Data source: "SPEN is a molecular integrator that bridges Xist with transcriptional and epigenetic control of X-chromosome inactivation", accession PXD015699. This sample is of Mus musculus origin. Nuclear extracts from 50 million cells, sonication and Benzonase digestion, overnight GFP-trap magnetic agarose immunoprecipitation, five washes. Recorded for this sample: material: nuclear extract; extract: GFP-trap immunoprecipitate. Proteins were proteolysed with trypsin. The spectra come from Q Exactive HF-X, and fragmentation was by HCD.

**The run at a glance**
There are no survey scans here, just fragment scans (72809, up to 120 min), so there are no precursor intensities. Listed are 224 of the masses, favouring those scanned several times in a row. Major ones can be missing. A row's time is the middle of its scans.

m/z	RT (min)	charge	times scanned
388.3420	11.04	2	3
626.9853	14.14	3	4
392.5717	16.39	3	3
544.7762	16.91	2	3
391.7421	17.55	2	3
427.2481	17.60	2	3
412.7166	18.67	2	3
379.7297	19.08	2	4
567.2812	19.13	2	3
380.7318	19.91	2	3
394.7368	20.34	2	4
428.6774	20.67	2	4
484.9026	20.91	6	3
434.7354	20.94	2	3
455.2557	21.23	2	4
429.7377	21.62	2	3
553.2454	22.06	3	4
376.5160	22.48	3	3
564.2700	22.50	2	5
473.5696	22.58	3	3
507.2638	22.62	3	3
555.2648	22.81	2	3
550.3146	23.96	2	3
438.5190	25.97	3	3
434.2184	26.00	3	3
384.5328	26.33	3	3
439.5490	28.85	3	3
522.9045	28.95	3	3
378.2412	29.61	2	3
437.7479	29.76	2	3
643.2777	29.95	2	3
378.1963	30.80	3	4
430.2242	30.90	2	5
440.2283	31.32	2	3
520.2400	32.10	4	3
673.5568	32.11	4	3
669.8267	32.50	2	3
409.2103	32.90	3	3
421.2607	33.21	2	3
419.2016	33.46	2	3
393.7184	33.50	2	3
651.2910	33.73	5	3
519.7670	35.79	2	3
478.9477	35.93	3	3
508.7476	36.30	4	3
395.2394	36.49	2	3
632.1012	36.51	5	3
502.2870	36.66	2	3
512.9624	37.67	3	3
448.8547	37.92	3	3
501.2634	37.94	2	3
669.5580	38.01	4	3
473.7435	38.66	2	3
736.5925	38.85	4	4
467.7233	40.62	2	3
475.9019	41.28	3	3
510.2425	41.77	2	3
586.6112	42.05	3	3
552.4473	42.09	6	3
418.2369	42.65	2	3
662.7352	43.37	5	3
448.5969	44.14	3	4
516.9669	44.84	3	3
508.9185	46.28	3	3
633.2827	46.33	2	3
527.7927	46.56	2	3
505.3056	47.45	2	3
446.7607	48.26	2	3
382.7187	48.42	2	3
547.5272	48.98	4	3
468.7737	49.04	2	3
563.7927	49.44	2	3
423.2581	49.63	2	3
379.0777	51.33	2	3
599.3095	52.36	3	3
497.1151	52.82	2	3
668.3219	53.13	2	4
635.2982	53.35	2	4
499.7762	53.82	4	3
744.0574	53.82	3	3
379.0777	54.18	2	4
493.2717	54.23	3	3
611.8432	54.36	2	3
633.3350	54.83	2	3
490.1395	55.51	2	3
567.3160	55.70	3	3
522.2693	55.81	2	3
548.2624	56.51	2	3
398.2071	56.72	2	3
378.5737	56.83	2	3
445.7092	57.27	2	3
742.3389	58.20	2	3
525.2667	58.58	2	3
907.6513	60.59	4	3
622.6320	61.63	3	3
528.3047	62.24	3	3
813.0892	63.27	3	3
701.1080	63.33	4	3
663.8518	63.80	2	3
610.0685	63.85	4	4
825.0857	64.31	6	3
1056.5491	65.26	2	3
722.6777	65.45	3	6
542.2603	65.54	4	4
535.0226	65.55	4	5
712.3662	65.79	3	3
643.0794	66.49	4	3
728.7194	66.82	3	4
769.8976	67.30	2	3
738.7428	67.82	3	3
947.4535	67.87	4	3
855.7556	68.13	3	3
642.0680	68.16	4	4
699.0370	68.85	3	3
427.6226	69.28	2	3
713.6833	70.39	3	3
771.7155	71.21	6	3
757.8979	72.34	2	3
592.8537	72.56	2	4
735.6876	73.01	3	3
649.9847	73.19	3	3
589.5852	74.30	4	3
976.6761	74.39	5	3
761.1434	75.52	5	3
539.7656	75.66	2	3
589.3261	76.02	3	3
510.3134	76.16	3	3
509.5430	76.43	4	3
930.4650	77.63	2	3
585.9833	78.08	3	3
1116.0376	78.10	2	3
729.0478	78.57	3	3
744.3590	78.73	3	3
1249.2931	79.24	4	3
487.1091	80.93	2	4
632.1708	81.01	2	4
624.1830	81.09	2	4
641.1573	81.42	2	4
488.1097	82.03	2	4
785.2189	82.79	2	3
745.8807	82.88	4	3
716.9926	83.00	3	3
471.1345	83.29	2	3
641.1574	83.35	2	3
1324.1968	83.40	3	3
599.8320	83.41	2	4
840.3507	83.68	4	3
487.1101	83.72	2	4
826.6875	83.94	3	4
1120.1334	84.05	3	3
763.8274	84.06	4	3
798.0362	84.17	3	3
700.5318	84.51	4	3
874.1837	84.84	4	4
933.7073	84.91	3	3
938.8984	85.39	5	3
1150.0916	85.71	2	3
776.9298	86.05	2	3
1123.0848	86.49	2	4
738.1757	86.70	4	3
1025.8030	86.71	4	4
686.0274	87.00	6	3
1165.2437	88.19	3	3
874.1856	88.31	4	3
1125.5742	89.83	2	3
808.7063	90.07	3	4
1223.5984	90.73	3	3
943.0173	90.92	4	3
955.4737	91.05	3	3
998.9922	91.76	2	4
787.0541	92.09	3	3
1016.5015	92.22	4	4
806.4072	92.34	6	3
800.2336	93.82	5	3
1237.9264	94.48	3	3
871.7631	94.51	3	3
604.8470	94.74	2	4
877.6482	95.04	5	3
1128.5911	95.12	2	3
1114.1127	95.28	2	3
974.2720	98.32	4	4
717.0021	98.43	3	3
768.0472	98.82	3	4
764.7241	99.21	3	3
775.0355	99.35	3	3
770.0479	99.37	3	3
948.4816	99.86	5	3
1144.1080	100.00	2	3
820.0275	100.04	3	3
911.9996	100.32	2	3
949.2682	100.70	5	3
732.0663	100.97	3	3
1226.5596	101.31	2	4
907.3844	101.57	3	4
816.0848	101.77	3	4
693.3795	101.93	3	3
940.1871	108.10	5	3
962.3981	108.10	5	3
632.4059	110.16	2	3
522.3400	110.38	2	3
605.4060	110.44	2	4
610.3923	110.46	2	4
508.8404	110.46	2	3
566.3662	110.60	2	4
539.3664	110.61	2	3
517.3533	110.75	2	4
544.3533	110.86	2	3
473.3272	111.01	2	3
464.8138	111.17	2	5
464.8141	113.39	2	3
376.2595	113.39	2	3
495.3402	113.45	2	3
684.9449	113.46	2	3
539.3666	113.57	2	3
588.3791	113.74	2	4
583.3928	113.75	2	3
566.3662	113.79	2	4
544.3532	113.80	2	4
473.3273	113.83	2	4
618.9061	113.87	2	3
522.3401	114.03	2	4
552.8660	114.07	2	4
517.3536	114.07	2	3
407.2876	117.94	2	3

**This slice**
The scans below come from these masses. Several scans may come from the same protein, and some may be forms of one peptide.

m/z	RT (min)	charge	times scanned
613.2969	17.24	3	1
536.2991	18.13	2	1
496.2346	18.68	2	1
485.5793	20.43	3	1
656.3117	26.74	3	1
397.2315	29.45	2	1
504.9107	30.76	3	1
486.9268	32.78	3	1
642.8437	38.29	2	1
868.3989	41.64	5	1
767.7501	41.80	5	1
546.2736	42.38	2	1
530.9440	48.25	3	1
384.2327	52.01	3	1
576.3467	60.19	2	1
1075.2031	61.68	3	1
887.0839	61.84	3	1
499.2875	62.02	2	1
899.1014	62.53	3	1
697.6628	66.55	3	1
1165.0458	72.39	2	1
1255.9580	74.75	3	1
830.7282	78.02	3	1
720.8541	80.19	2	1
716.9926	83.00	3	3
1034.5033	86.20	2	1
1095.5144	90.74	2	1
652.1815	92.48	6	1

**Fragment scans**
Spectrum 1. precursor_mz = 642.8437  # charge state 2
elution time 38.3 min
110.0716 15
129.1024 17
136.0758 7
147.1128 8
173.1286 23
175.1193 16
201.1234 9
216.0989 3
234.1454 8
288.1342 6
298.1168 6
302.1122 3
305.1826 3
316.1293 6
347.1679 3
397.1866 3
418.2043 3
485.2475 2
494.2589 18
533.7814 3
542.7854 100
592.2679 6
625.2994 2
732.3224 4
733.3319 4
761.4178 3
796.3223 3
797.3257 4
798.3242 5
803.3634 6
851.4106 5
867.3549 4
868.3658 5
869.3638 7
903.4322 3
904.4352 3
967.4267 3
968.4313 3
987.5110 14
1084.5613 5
Candidate: ISPPETQNLASK (prob. 99%)
Assigned peaks: 129.1024 -> y(1)-H2O+, 147.1128 -> y(1)+, 173.1286 -> a(2)+, 201.1234 -> b(2)+, 234.1454 -> y(2)+, 305.1826 -> y(3)+, 494.2589 -> y(9)++, 533.7814 -> y(10)-H2O++, 542.7854 -> y(10)++, 761.4178 -> y(7)+, 987.5110 -> y(9)+, 1084.5613 -> y(10)+

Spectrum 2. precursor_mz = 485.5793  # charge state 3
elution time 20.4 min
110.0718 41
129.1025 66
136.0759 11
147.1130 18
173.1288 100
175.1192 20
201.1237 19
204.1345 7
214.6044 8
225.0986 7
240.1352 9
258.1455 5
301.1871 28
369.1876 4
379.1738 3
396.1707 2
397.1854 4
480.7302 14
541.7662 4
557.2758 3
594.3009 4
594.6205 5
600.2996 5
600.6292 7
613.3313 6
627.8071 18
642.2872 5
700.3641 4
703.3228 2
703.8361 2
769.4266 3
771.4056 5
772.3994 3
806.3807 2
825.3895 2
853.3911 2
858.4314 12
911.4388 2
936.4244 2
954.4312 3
Candidate: TVTASHSASPNTPGK (prob. 99%)
Assigned peaks: 110.0718 -> H immonium, 129.1025 -> y(1)-H2O+, 147.1130 -> y(1)+, 173.1288 -> a(2)+, 201.1237 -> b(2)+, 204.1345 -> y(2)+, 225.0986 -> int. SH, 301.1871 -> y(3)+, 397.1854 -> int. TASH, 541.7662 -> y(11)++, 613.3313 -> y(6)+, 627.8071 -> y(13)++, 700.3641 -> y(7)+, 771.4056 -> y(8)+, 858.4314 -> y(9)+

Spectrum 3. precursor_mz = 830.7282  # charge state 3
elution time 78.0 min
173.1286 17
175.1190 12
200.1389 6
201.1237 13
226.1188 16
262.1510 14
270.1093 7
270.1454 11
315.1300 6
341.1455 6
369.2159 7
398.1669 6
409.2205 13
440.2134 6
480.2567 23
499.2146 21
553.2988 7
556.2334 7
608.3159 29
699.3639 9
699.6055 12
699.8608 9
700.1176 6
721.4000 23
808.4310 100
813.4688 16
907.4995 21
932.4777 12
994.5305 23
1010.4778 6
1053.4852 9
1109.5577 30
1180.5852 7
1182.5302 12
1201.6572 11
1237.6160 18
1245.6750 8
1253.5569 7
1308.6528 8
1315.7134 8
Candidate: GDPAGTGPEASLEAGADSVSLQAFSR (prob. 99%)
Assigned peaks: 173.1286 -> int. SL-CO, 175.1190 -> y(1)+, 201.1237 -> int. SL, 226.1188 -> int. PAG, 262.1510 -> y(2)+, 270.1093 -> b(3)+, 315.1300 -> int. AGAD, 341.1455 -> b(4)+, 398.1669 -> b(5)+, 409.2205 -> y(3)+, 480.2567 -> y(4)+, 499.2146 -> b(6)+, 556.2334 -> b(7)+, 608.3159 -> y(5)+, 721.4000 -> y(6)+, 808.4310 -> y(7)+, 907.4995 -> y(8)+, 994.5305 -> y(9)+, 1053.4852 -> b(12)+, 1109.5577 -> y(10)+, 1180.5852 -> y(11)+, 1182.5302 -> b(13)+, 1237.6160 -> y(12)+, 1253.5569 -> b(14)+, 1308.6528 -> y(13)+

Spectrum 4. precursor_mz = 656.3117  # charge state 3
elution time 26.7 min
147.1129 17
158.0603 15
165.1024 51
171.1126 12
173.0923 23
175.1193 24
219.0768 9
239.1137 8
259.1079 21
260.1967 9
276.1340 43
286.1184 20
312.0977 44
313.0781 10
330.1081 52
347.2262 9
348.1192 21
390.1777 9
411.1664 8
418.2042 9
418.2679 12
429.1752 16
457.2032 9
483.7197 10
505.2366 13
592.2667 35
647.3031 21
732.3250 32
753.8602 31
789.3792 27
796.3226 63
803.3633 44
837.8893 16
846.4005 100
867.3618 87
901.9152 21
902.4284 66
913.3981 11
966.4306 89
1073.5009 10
Candidate: FQNASASRNEGGNSEASLK (prob. 90%)
Assigned peaks: 147.1129 -> y(1)+, 259.1079 -> b(2)-NH3+, 260.1967 -> y(2)+, 276.1340 -> b(2)+, 347.2262 -> y(3)+, 390.1777 -> b(3)+, 418.2679 -> y(4)+, 753.8602 -> y(15)++, 789.3792 -> y(16)++, 837.8893 -> y(17)-NH3++, 846.4005 -> y(17)++

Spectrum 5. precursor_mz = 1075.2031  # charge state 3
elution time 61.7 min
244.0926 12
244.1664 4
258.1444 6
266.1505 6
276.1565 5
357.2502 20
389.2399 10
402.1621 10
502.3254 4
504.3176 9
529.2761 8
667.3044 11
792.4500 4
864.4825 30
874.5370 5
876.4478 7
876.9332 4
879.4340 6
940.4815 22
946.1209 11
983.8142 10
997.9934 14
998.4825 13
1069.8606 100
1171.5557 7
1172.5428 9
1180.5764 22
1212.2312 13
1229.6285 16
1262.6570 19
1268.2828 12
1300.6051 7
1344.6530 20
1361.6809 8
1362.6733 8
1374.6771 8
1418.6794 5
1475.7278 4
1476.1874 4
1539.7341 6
Candidate: NSFQPISALRDDERRESATADAGYAILEK (prob. 60%)
Assigned peaks: 244.0926 -> int. DAG, 258.1444 -> y(2)-H2O+, 276.1565 -> y(2)+, 389.2399 -> y(3)+, 502.3254 -> y(4)+, 864.4825 -> y(8)+, 940.4815 -> y(17)++, 997.9934 -> y(18)++, 1171.5557 -> b(21)-H2O++, 1180.5764 -> b(21)++, 1229.6285 -> b(11)+, 1344.6530 -> b(12)+

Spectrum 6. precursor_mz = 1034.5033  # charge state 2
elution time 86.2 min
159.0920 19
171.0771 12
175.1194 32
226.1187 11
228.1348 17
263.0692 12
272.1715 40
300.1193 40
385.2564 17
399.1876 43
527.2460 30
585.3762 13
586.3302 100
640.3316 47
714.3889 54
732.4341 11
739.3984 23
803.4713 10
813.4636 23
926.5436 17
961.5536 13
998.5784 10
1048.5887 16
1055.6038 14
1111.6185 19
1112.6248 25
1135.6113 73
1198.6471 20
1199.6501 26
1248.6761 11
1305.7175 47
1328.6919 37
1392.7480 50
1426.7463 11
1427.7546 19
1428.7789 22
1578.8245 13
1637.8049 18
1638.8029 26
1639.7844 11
Candidate: TEDGSWSGISSSAAFSIIPR (prob. 99%)
Assigned peaks: 159.0920 -> W immonium, 175.1194 -> y(1)+, 272.1715 -> y(2)+, 385.2564 -> y(3)+, 585.3762 -> y(5)+, 732.4341 -> y(6)+, 803.4713 -> y(7)+, 961.5536 -> y(9)+, 1048.5887 -> y(10)+, 1135.6113 -> y(11)+, 1248.6761 -> y(12)+, 1305.7175 -> y(13)+, 1392.7480 -> y(14)+, 1578.8245 -> y(15)+

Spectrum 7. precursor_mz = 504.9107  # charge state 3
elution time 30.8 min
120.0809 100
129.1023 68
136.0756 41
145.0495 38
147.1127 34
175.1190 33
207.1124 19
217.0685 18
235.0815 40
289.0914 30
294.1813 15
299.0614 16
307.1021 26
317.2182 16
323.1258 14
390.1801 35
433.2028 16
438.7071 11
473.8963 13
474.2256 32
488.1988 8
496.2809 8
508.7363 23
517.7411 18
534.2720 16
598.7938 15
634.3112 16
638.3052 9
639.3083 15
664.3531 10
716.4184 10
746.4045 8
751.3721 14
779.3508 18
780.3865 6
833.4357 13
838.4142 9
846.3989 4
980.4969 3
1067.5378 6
Candidate: GSTAESFSGKEDLGK (prob. 99%)
Assigned peaks: 120.0809 -> F immonium, 129.1023 -> y(1)-H2O+, 147.1127 -> y(1)+, 317.2182 -> y(3)+, 534.2720 -> y(10)++, 598.7938 -> y(11)++, 634.3112 -> y(12)++, 746.4045 -> y(7)+, 833.4357 -> y(8)+, 980.4969 -> y(9)+, 1067.5378 -> y(10)+

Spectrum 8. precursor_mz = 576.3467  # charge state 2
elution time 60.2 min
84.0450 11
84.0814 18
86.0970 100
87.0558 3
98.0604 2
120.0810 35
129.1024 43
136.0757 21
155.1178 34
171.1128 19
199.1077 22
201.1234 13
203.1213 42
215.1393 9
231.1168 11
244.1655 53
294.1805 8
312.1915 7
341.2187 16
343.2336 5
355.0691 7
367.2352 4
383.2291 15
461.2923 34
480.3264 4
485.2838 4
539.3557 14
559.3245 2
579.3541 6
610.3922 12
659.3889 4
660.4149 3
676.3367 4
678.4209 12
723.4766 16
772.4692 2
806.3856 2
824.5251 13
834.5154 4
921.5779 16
Candidate: VMPTLAPVVPK (prob. 99%)
Assigned peaks: 84.0814 -> K-NH3 immonium, 86.0970 -> L/I immonium, 129.1024 -> y(1)-H2O+, 171.1128 -> int. PT-CO, 199.1077 -> int. PT, 203.1213 -> a(2)+, 215.1393 -> int. TL, 231.1168 -> b(2)+, 244.1655 -> y(2)+, 294.1805 -> int. PTL-H2O, 312.1915 -> int. PTL, 343.2336 -> y(3)+, 367.2352 -> int. APVV, 383.2291 -> int. PTLA, 461.2923 -> y(9)++, 539.3557 -> y(5)+, 579.3541 -> int. PTLAPV, 610.3922 -> y(6)+, 723.4766 -> y(7)+, 824.5251 -> y(8)+, 921.5779 -> y(9)+

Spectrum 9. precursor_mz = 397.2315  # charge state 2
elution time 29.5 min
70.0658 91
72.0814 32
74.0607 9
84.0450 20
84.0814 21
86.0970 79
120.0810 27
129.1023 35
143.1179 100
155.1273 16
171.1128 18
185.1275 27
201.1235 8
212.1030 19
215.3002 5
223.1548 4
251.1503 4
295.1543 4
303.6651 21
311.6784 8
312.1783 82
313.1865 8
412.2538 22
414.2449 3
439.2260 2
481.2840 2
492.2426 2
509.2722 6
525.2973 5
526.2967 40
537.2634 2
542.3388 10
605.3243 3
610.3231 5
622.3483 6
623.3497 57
Candidate: GLPNVQR[+10.0083] (prob. 99%)
Assigned peaks: 70.0658 -> P immonium, 72.0814 -> V immonium, 84.0450 -> Q-NH3 immonium, 86.0970 -> L/I immonium, 143.1179 -> a(2)+, 171.1128 -> b(2)+, 185.1275 -> y(1)+, 212.1030 -> int. PN, 303.6651 -> y(5)-NH3++, 312.1783 -> y(5)++, 313.1865 -> y(2)+, 412.2538 -> y(3)+, 509.2722 -> y(4)-NH3+, 526.2967 -> y(4)+, 623.3497 -> y(5)+

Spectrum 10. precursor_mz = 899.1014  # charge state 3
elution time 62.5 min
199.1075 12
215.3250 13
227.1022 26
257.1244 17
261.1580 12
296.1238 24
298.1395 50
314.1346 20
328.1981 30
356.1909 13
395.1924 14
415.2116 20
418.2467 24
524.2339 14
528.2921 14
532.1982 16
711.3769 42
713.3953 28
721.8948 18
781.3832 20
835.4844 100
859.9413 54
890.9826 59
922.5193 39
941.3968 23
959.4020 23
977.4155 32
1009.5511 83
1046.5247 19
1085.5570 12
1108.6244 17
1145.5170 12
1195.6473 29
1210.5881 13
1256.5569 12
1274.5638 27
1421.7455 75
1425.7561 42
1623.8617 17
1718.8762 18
Candidate: SSDGGQSTSGLPAEPESVSSPPILHMK (prob. 90%)
Assigned peaks: 199.1075 -> int. EP-CO, 227.1022 -> int. EP, 296.1238 -> int. PES-H2O, 298.1395 -> int. PAE, 314.1346 -> int. PES, 395.1924 -> int. PAEP, 415.2116 -> y(3)+, 418.2467 -> y(7)++, 524.2339 -> int. PAEPE, 528.2921 -> y(4)+, 532.1982 -> b(6)+, 711.3769 -> y(13)++, 835.4844 -> y(7)+, 859.9413 -> y(16)++, 922.5193 -> y(8)+, 959.4020 -> b(11)-H2O+, 977.4155 -> b(11)+, 1009.5511 -> y(9)+, 1108.6244 -> y(10)+, 1145.5170 -> b(13)+, 1195.6473 -> y(11)+, 1421.7455 -> y(13)+, 1718.8762 -> y(16)+

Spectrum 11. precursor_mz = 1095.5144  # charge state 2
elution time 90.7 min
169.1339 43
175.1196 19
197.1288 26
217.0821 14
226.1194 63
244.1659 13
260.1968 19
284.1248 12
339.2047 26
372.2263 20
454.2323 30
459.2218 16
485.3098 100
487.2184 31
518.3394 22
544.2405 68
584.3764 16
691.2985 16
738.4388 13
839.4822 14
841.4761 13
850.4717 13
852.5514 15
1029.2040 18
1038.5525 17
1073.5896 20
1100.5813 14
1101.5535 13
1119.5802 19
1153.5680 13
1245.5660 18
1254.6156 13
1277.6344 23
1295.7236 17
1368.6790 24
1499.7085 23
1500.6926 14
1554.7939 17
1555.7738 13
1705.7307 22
Candidate: [-17.0265]-QDFLGFMNTDSTHEVPQLK (prob. 99%)
Assigned peaks: 169.1339 -> int. VP-CO, 197.1288 -> int. VP, 217.0821 -> int. TD, 226.1194 -> int. PQ, 260.1968 -> y(2)+, 339.2047 -> int. PQL, 454.2323 -> int. EVPQ, 459.2218 -> a(4)+, 485.3098 -> y(4)+, 487.2184 -> b(4)+, 544.2405 -> b(5)+, 584.3764 -> y(5)+, 691.2985 -> b(6)+, 850.4717 -> y(7)+, 1038.5525 -> y(9)+, 1153.5680 -> y(10)+, 1254.6156 -> y(11)+, 1368.6790 -> y(12)+, 1499.7085 -> y(13)+, 1705.7307 -> b(15)+

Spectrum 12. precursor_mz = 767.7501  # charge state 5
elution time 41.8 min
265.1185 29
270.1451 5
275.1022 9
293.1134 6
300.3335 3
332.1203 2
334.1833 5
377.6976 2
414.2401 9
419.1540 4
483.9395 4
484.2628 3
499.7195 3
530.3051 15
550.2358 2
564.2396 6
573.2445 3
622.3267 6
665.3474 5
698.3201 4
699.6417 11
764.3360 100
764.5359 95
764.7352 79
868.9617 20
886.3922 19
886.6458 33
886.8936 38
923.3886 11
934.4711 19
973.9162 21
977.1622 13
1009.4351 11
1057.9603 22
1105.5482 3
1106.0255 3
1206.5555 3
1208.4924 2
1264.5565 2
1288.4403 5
Candidate: EYGSQEGKHEYDDSSEEQSAEIRGQLQSHGVQAR (prob. 90%)
Assigned peaks: 265.1185 -> a(2)+, 275.1022 -> b(2)-H2O+, 293.1134 -> b(2)+, 332.1203 -> b(3)-H2O+, 334.1833 -> y(6)++, 377.6976 -> y(7)++, 419.1540 -> b(4)-H2O+, 483.9395 -> y(13)+++, 499.7195 -> b(9)-H2O++, 530.3051 -> y(5)+, 564.2396 -> b(10)-H2O++, 573.2445 -> b(10)++, 622.3267 -> y(17)+++, 665.3474 -> y(18)+++, 764.3360 -> precursor-NH3^5, 764.5359 -> precursor-NH3^5 13C, 764.7352 -> precursor-NH3^5 13C2, 868.9617 -> y(16)++, 1105.5482 -> y(20)++

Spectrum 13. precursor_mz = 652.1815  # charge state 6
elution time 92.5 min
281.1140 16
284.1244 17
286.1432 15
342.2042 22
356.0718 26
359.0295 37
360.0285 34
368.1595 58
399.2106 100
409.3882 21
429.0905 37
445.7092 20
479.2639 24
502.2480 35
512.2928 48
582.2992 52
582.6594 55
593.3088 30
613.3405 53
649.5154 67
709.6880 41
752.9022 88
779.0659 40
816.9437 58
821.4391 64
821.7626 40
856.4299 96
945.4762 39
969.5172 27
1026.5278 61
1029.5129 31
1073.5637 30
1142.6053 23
Candidate: QQQEGLSHLISIIKDDLEDIKLVEHGLNETIHSR (prob. 90%)
Assigned peaks: 286.1432 -> y(7)+++, 342.2042 -> int. LVE, 368.1595 -> b(3)-NH3+, 399.2106 -> y(3)+, 445.7092 -> b(8)-H2O++, 479.2639 -> int. LVEH, 502.2480 -> b(9)-H2O++, 512.2928 -> y(4)+, 582.2992 -> y(10)++, 582.6594 -> y(15)+++, 613.3405 -> y(5)+, 752.9022 -> y(13)++, 816.9437 -> y(14)++, 856.4299 -> y(7)+, 969.5172 -> y(8)+, 1026.5278 -> y(9)+

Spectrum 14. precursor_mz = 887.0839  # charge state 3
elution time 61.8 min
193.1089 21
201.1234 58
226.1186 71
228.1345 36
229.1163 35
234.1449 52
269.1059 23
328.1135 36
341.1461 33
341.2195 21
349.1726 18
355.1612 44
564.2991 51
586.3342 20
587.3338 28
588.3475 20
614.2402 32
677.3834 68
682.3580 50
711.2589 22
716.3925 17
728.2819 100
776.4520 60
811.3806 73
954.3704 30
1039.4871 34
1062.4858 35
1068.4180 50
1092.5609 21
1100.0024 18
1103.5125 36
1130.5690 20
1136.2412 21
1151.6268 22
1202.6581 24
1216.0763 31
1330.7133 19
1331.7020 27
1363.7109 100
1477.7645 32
Candidate: VEPQEGSDNPENPDDFLVLSKDSK (prob. 90%)
Assigned peaks: 201.1234 -> a(2)+, 226.1186 -> int. PQ, 229.1163 -> b(2)+, 234.1449 -> y(2)+, 328.1135 -> int. PDD, 341.1461 -> int. NPE, 349.1726 -> y(3)+, 355.1612 -> int. EPQ, 564.2991 -> y(5)+, 614.2402 -> int. PQEGSD, 677.3834 -> y(6)+, 682.3580 -> y(12)++, 776.4520 -> y(7)+, 1103.5125 -> y(20)++, 1151.6268 -> y(10)+, 1216.0763 -> y(22)++, 1363.7109 -> y(12)+, 1477.7645 -> y(13)+

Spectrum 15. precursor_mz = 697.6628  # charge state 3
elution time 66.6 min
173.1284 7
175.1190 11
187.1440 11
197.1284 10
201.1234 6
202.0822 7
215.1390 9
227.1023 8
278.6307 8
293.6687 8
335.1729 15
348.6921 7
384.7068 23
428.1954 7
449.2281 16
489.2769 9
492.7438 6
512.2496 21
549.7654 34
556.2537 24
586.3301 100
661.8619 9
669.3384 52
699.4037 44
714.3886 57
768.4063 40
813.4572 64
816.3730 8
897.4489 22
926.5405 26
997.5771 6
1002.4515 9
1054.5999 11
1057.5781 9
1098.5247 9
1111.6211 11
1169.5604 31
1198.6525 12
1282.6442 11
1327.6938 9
Candidate: ITVTLDNNSMWNEFHNR (prob. 90%)
Assigned peaks: 175.1190 -> y(1)+, 187.1440 -> a(2)+, 197.1284 -> b(2)-H2O+, 215.1390 -> b(2)+, 278.6307 -> y(4)-NH3++, 556.2537 -> y(4)-NH3+, 816.3730 -> y(6)+, 1002.4515 -> y(7)+

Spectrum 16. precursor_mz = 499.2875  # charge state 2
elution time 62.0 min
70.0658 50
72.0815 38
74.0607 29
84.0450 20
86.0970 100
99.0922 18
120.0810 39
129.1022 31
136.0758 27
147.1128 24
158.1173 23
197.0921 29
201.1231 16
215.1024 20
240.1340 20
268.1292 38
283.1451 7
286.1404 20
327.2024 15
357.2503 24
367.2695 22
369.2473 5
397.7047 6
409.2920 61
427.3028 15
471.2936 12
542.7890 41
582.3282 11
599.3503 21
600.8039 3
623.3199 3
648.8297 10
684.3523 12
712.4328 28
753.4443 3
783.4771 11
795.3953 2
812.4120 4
Candidate: [+42.0106]-ATAIQNPLK (prob. 99%)
Assigned peaks: 70.0658 -> P immonium, 74.0607 -> T immonium, 84.0450 -> Q-NH3 immonium, 86.0970 -> L/I immonium, 129.1022 -> y(1)-H2O+, 147.1128 -> y(1)+, 197.0921 -> b(2)-H2O+, 215.1024 -> b(2)+, 268.1292 -> b(3)-H2O+, 286.1404 -> b(3)+, 357.2503 -> y(3)+, 471.2936 -> y(4)+, 582.3282 -> y(5)-NH3+, 599.3503 -> y(5)+, 623.3199 -> b(6)-H2O+, 712.4328 -> y(6)+, 783.4771 -> y(7)+

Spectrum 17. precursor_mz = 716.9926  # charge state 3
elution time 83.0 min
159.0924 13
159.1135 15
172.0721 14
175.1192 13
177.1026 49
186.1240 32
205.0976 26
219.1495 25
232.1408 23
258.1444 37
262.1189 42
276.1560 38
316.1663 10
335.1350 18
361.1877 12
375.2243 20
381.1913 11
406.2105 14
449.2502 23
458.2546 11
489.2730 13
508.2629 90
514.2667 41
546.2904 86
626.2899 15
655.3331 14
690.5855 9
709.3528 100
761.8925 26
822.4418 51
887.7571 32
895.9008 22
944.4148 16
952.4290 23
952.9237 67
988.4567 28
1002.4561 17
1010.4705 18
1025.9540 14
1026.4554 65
Candidate: IMQVNGWDMTM[+15.9949]VTHDQAR (prob. 60%) or IMQVNGWDM[+15.9949]TMVTHDQAR (prob. 30%)
Localization is not certain.
Assigned peaks for the leading candidate: 159.0924 -> W immonium, 175.1192 -> y(1)+, 626.2899 -> y(5)+, 944.4148 -> b(8)+, 952.4290 -> b(16)++, 952.9237 -> y(16)++

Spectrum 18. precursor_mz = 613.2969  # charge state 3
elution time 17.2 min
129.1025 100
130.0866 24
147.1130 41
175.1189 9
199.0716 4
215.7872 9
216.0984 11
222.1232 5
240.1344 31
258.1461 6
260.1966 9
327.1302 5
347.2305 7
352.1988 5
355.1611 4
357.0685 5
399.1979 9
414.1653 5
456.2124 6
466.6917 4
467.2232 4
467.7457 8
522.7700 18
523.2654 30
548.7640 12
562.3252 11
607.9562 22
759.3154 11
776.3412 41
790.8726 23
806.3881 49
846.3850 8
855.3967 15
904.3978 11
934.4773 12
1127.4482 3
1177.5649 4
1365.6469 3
Candidate: KESQSTDQKDETNSIK (prob. 99%)
Assigned peaks: 129.1025 -> y(1)-H2O+, 130.0866 -> y(1)-NH3+, 147.1130 -> y(1)+, 216.0984 -> int. SQ, 240.1344 -> b(2)-H2O+, 258.1461 -> b(2)+, 260.1966 -> y(2)+, 347.2305 -> y(3)+, 456.2124 -> b(4)-NH3+, 467.7457 -> y(8)++, 522.7700 -> y(9)-H2O++, 523.2654 -> y(9)-NH3++, 562.3252 -> y(5)+, 759.3154 -> b(7)-NH3+, 776.3412 -> b(7)+, 790.8726 -> y(14)++, 806.3881 -> y(7)+, 846.3850 -> b(15)++, 855.3967 -> y(15)++, 904.3978 -> b(8)+, 934.4773 -> y(8)+, 1177.5649 -> y(10)+, 1365.6469 -> y(12)+

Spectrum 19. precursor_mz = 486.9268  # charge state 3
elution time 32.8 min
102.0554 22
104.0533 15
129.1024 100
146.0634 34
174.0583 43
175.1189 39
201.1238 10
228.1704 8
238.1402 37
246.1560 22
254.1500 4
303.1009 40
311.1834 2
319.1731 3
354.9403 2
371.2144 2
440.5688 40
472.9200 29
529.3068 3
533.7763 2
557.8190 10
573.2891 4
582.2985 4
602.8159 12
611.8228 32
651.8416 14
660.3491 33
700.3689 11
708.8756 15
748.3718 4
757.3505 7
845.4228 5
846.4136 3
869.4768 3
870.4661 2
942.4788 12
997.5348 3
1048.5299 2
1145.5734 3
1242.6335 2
Candidate: TDQGILVTNRDAR (prob. 90%)
Assigned peaks: 175.1189 -> y(1)+, 246.1560 -> y(2)+, 529.3068 -> y(9)++, 557.8190 -> y(10)++, 942.4788 -> b(9)+

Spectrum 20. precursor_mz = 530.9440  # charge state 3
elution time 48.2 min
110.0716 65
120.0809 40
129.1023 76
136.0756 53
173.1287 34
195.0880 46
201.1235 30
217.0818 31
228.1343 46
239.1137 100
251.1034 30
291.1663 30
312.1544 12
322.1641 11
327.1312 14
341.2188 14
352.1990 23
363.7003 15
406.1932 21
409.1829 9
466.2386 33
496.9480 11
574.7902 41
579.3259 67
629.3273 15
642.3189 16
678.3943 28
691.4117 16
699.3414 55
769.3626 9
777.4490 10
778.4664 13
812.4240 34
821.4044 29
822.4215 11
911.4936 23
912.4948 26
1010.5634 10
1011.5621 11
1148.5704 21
Candidate: ISELPDNMLSTSRK (prob. 90%)
Assigned peaks: 129.1023 -> y(1)-H2O+, 173.1287 -> a(2)+, 201.1235 -> b(2)+, 312.1544 -> b(3)-H2O+, 574.7902 -> y(10)++, 691.4117 -> y(6)+, 769.3626 -> b(7)+, 1148.5704 -> y(10)+

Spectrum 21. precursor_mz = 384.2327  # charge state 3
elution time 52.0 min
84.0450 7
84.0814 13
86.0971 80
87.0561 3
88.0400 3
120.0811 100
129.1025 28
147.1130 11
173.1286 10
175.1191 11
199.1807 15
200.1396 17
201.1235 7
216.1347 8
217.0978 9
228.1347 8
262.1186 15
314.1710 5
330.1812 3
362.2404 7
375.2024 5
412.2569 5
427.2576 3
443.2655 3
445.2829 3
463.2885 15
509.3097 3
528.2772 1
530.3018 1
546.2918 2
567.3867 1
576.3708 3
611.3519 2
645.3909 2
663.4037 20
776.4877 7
Candidate: FNLISLTSKK (prob. 99%)
Assigned peaks: 84.0814 -> K-NH3 immonium, 86.0971 -> L/I immonium, 87.0561 -> N immonium, 120.0811 -> F immonium, 129.1025 -> y(1)-H2O+, 147.1130 -> y(1)+, 173.1286 -> int. IS-CO, 200.1396 -> int. NL-CO, 201.1235 -> int. IS, 216.1347 -> int. SK, 228.1347 -> int. NL, 262.1186 -> b(2)+, 362.2404 -> y(3)+, 375.2024 -> b(3)+, 463.2885 -> y(4)+, 576.3708 -> y(5)+, 645.3909 -> y(6)-H2O+, 663.4037 -> y(6)+, 776.4877 -> y(7)+

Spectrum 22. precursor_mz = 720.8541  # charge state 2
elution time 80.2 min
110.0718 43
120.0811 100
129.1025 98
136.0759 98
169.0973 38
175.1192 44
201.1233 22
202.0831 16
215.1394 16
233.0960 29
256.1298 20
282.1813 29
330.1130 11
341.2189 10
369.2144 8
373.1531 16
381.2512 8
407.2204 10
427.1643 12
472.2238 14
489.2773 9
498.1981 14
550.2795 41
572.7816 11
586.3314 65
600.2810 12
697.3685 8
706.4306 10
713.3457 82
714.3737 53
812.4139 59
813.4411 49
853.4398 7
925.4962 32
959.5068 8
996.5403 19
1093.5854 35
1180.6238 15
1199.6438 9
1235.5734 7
Candidate: EMSPALVYPFMR (prob. 99%)
Assigned peaks: 120.0811 -> F immonium, 136.0759 -> Y immonium, 169.0973 -> int. PA, 175.1192 -> y(1)+, 233.0960 -> a(2)+, 256.1298 -> int. SPA, 282.1813 -> int. PAL, 330.1130 -> b(3)-H2O+, 369.2144 -> int. SPAL, 381.2512 -> int. PALV, 427.1643 -> b(4)-H2O+, 498.1981 -> b(5)-H2O+, 550.2795 -> y(4)+, 713.3457 -> y(5)+, 812.4139 -> y(6)+, 925.4962 -> y(7)+, 996.5403 -> y(8)+, 1093.5854 -> y(9)+, 1180.6238 -> y(10)+

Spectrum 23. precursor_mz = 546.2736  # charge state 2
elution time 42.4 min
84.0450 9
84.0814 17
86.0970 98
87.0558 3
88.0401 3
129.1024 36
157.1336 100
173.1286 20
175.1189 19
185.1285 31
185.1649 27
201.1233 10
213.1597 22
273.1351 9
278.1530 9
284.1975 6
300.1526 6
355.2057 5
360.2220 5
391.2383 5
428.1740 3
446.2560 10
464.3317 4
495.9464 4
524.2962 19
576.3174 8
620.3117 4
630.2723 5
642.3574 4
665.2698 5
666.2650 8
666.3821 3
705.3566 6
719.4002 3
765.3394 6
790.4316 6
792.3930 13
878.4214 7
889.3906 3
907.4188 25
Candidate: ALDSEANIMK (prob. 99%)
Assigned peaks: 84.0450 -> E-H2O immonium, 84.0814 -> K-NH3 immonium, 86.0970 -> L/I immonium, 87.0558 -> N immonium, 88.0401 -> D immonium, 129.1024 -> y(1)-H2O+, 157.1336 -> a(2)+, 185.1285 -> b(2)+, 278.1530 -> y(2)+, 300.1526 -> b(3)+, 391.2383 -> y(3)+, 576.3174 -> y(5)+, 705.3566 -> y(6)+, 792.3930 -> y(7)+, 907.4188 -> y(8)+

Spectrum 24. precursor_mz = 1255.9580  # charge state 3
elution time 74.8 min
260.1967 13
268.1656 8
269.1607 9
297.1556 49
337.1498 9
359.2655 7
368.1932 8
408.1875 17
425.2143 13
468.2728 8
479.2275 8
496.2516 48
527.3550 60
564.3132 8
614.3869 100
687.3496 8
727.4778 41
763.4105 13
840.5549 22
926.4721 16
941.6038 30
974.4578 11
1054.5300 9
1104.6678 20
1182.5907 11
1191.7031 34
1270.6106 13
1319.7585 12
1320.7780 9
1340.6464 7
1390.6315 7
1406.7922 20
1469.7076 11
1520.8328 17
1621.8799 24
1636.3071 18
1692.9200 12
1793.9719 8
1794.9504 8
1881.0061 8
Candidate: AQPGAAPGLYQQSAEGSSGQSTATNSQSYTIISPAVLK (prob. 99%)
Assigned peaks: 260.1967 -> y(2)+, 268.1656 -> int. PGL, 269.1607 -> a(3)+, 297.1556 -> b(3)+, 337.1498 -> b(4)-NH3+, 359.2655 -> y(3)+, 408.1875 -> b(5)-NH3+, 425.2143 -> b(5)+, 479.2275 -> b(6)-NH3+, 496.2516 -> b(6)+, 527.3550 -> y(5)+, 614.3869 -> y(6)+, 687.3496 -> int. PGLYQQ, 727.4778 -> y(7)+, 763.4105 -> b(9)+, 840.5549 -> y(8)+, 926.4721 -> b(10)+, 941.6038 -> y(9)+, 1054.5300 -> b(11)+, 1104.6678 -> y(10)+, 1182.5907 -> b(12)+, 1191.7031 -> y(11)+, 1319.7585 -> y(12)+, 1406.7922 -> y(13)+, 1469.7076 -> b(15)+, 1520.8328 -> y(14)+, 1621.8799 -> y(15)+, 1692.9200 -> y(16)+, 1793.9719 -> y(17)+, 1881.0061 -> y(18)+

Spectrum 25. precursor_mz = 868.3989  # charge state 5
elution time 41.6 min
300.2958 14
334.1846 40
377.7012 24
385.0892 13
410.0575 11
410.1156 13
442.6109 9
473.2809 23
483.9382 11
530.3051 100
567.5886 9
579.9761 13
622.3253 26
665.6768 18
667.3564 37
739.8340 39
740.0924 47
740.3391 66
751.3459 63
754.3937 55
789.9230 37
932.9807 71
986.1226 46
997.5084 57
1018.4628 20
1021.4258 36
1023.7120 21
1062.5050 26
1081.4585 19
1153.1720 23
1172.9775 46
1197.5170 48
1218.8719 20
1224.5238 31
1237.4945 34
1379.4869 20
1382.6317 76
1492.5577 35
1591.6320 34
Against scan 12, this peptide measures about 503.24 Da heavier. Shared peaks include scan 12's y(5)+, y(6)++, y(7)++, y(13)+++ and y(17)+++.
Candidate: SYPREYGSQEGKHEYDDSSEEQSAEIRGQLQSHGVQAR (prob. 90%)
Assigned peaks: 334.1846 -> y(6)++, 377.7012 -> y(7)++, 473.2809 -> y(4)+, 483.9382 -> y(13)+++, 530.3051 -> y(5)+, 622.3253 -> y(17)+++, 667.3564 -> y(6)+, 751.3459 -> b(13)-H2O++, 754.3937 -> y(7)+, 789.9230 -> y(14)++, 932.9807 -> y(17)++, 986.1226 -> y(26)+++, 997.5084 -> y(18)++, 1021.4258 -> b(17)++, 1172.9775 -> b(20)++, 1197.5170 -> b(10)+, 1224.5238 -> b(32)+++, 1237.4945 -> b(21)++, 1382.6317 -> b(12)+

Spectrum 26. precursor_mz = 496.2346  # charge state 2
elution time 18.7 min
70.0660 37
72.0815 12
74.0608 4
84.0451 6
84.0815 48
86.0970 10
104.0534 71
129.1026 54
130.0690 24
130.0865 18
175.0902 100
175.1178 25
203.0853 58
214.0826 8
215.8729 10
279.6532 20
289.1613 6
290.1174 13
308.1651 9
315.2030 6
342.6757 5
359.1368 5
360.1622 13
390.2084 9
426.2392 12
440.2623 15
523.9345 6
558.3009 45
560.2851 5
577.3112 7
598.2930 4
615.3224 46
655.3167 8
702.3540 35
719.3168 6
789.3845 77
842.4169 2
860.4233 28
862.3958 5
Candidate: MASSGPATNR (prob. 99%)
Assigned peaks: 70.0660 -> P immonium, 74.0608 -> T immonium, 104.0534 -> M immonium, 175.0902 -> a(2)+, 175.1178 -> y(1)+, 203.0853 -> b(2)+, 279.6532 -> y(5)++, 289.1613 -> y(2)+, 290.1174 -> b(3)+, 308.1651 -> y(6)++, 342.6757 -> y(7)-H2O++, 359.1368 -> b(4)-H2O+, 390.2084 -> y(3)+, 558.3009 -> y(5)+, 598.2930 -> y(6)-NH3+, 615.3224 -> y(6)+, 702.3540 -> y(7)+, 789.3845 -> y(8)+, 842.4169 -> y(9)-H2O+, 860.4233 -> y(9)+

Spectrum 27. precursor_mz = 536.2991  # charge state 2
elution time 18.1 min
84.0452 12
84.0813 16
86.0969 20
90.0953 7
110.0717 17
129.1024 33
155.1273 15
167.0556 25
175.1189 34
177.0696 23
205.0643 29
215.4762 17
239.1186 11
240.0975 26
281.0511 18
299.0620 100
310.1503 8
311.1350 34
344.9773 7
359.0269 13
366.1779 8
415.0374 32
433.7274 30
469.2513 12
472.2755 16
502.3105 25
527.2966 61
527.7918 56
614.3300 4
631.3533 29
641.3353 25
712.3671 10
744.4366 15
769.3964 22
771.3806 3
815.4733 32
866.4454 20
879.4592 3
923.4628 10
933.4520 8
Candidate: QQALEAQKR (prob. 99%)
Assigned peaks: 84.0452 -> E-H2O immonium, 84.0813 -> K-NH3 immonium, 86.0969 -> L/I immonium, 175.1189 -> y(1)+, 239.1186 -> b(2)-H2O+, 240.0975 -> b(2)-NH3+, 310.1503 -> b(3)-H2O+, 311.1350 -> b(3)-NH3+, 472.2755 -> y(8)++, 502.3105 -> y(4)+, 527.2966 -> precursor-H2O++, 527.7918 -> precursor-NH3++, 614.3300 -> y(5)-NH3+, 631.3533 -> y(5)+, 641.3353 -> b(6)+, 744.4366 -> y(6)+, 815.4733 -> y(7)+, 879.4592 -> b(8)-H2O+

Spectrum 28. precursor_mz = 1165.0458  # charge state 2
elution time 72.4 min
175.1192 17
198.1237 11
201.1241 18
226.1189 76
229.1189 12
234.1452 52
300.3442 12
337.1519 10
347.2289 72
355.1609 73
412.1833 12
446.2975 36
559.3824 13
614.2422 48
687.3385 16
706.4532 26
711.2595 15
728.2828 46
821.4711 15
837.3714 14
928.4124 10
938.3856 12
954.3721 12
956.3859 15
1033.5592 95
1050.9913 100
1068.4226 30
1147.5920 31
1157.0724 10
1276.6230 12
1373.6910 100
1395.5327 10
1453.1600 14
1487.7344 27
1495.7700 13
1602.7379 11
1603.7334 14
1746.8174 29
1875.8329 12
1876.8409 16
Against scan 14, the neutral mass is about 330.15 Da lighter. Recurring here: that scan's b(2)+ and y(2)+. Moved by the same mass: that scan's y(6)+ to 347.2289 (y(3)+ here), y(7)+ to 446.2975 (y(4)+ here), y(10)+ to 821.4711 (y(7)+ here), y(12)+ to 1033.5592 (y(9)+ here), y(13)+ to 1147.5920 (y(10)+ here).
Candidate: VEPQEGSDNPENPDDFLVLSK (prob. 99%)
Assigned peaks: 198.1237 -> int. PQ-CO, 201.1241 -> a(2)+, 226.1189 -> int. PQ, 229.1189 -> b(2)+, 234.1452 -> y(2)+, 337.1519 -> int. EPQ-H2O, 347.2289 -> y(3)+, 355.1609 -> int. EPQ, 412.1833 -> int. PQEG, 446.2975 -> y(4)+, 559.3824 -> y(5)+, 614.2422 -> int. PQEGSD, 687.3385 -> y(12)++, 706.4532 -> y(6)+, 821.4711 -> y(7)+, 938.3856 -> b(9)-H2O+, 956.3859 -> b(9)+, 1033.5592 -> y(9)+, 1050.9913 -> y(19)++, 1147.5920 -> y(10)+, 1276.6230 -> y(11)+, 1373.6910 -> y(12)+, 1487.7344 -> y(13)+, 1602.7379 -> y(14)+, 1603.7334 -> y(14)+ 13C, 1746.8174 -> y(16)+, 1875.8329 -> y(17)+, 1876.8409 -> y(17)+ 13C

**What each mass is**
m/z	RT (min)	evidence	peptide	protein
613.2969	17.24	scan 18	KESQSTDQKDETNSIK	Mga
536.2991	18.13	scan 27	QQALEAQKR	Mga
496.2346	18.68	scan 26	MASSGPATNR	Mga
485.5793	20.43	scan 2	TVTASHSASPNTPGK	Mga
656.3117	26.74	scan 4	FQNASASRNEGGNSEASLK	Mga
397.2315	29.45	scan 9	GLPNVQR[+10.0083]	Idh1
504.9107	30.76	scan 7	GSTAESFSGKEDLGK	Mga
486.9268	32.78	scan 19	TDQGILVTNRDAR	Mga
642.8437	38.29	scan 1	ISPPETQNLASK	Mga
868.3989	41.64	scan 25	SYPREYGSQEGKHEYDDSSEEQSAEIRGQLQSHGVQAR	a variant or close relative of Rbm10
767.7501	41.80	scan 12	EYGSQEGKHEYDDSSEEQSAEIRGQLQSHGVQAR	a variant or close relative of Rbm10
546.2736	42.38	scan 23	ALDSEANIMK	Mga
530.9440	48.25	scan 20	ISELPDNMLSTSRK	Mga
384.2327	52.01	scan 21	FNLISLTSKK	Sipa1l3
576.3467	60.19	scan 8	VMPTLAPVVPK	Mga
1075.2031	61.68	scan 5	NSFQPISALRDDERRESATADAGYAILEK (uncertain)	Rbm10, if the peptide is right
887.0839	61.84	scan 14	VEPQEGSDNPENPDDFLVLSKDSK	Mga
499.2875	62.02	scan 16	[+42.0106]-ATAIQNPLK	Dpf1 (or a close relative)
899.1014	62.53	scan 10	SSDGGQSTSGLPAEPESVSSPPILHMK	Mga
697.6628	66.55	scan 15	ITVTLDNNSMWNEFHNR	Mga
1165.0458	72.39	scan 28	VEPQEGSDNPENPDDFLVLSK	Mga
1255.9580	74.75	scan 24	AQPGAAPGLYQQSAEGSSGQSTATNSQSYTIISPAVLK	Rbm10
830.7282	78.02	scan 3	GDPAGTGPEASLEAGADSVSLQAFSR	Rbm10
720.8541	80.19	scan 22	EMSPALVYPFMR	Dennd2c
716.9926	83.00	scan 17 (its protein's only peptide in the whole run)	IMQVNGWDMTM[+15.9949]VTHDQAR (site uncertain)	Tax1bp3 (rests on one peptide)
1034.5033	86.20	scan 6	TEDGSWSGISSSAAFSIIPR	Mga
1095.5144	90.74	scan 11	[-17.0265]-QDFLGFMNTDSTHEVPQLK	Mga
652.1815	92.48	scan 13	QQQEGLSHLISIIKDDLEDIKLVEHGLNETIHSR	Nup54

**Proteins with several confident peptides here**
- Scans 1, 2, 4, 6, 7, 8, 10, 11, 14, 15, 18, 19, 20, 23, 26, 27 and 28: 17 peptides of MAX gene-associated protein (Mga, A2AWL7). These scans cover residues 36-48, 75-91, 330-348, 481-494, 568-582, 596-610, 796-814, 1496-1505, 1856-1867, 1922-1937, 1952-1961, 2061-2084, 2180-2199, 2460-2468, 2883-2909 and 2980-2990 of its 3003 residues.
- Scans 3, 12, 24 and 25: 4 peptides of RNA-binding protein 10 (Rbm10, Q99KG3) or of its close relatives. Scan 5 may belong here too.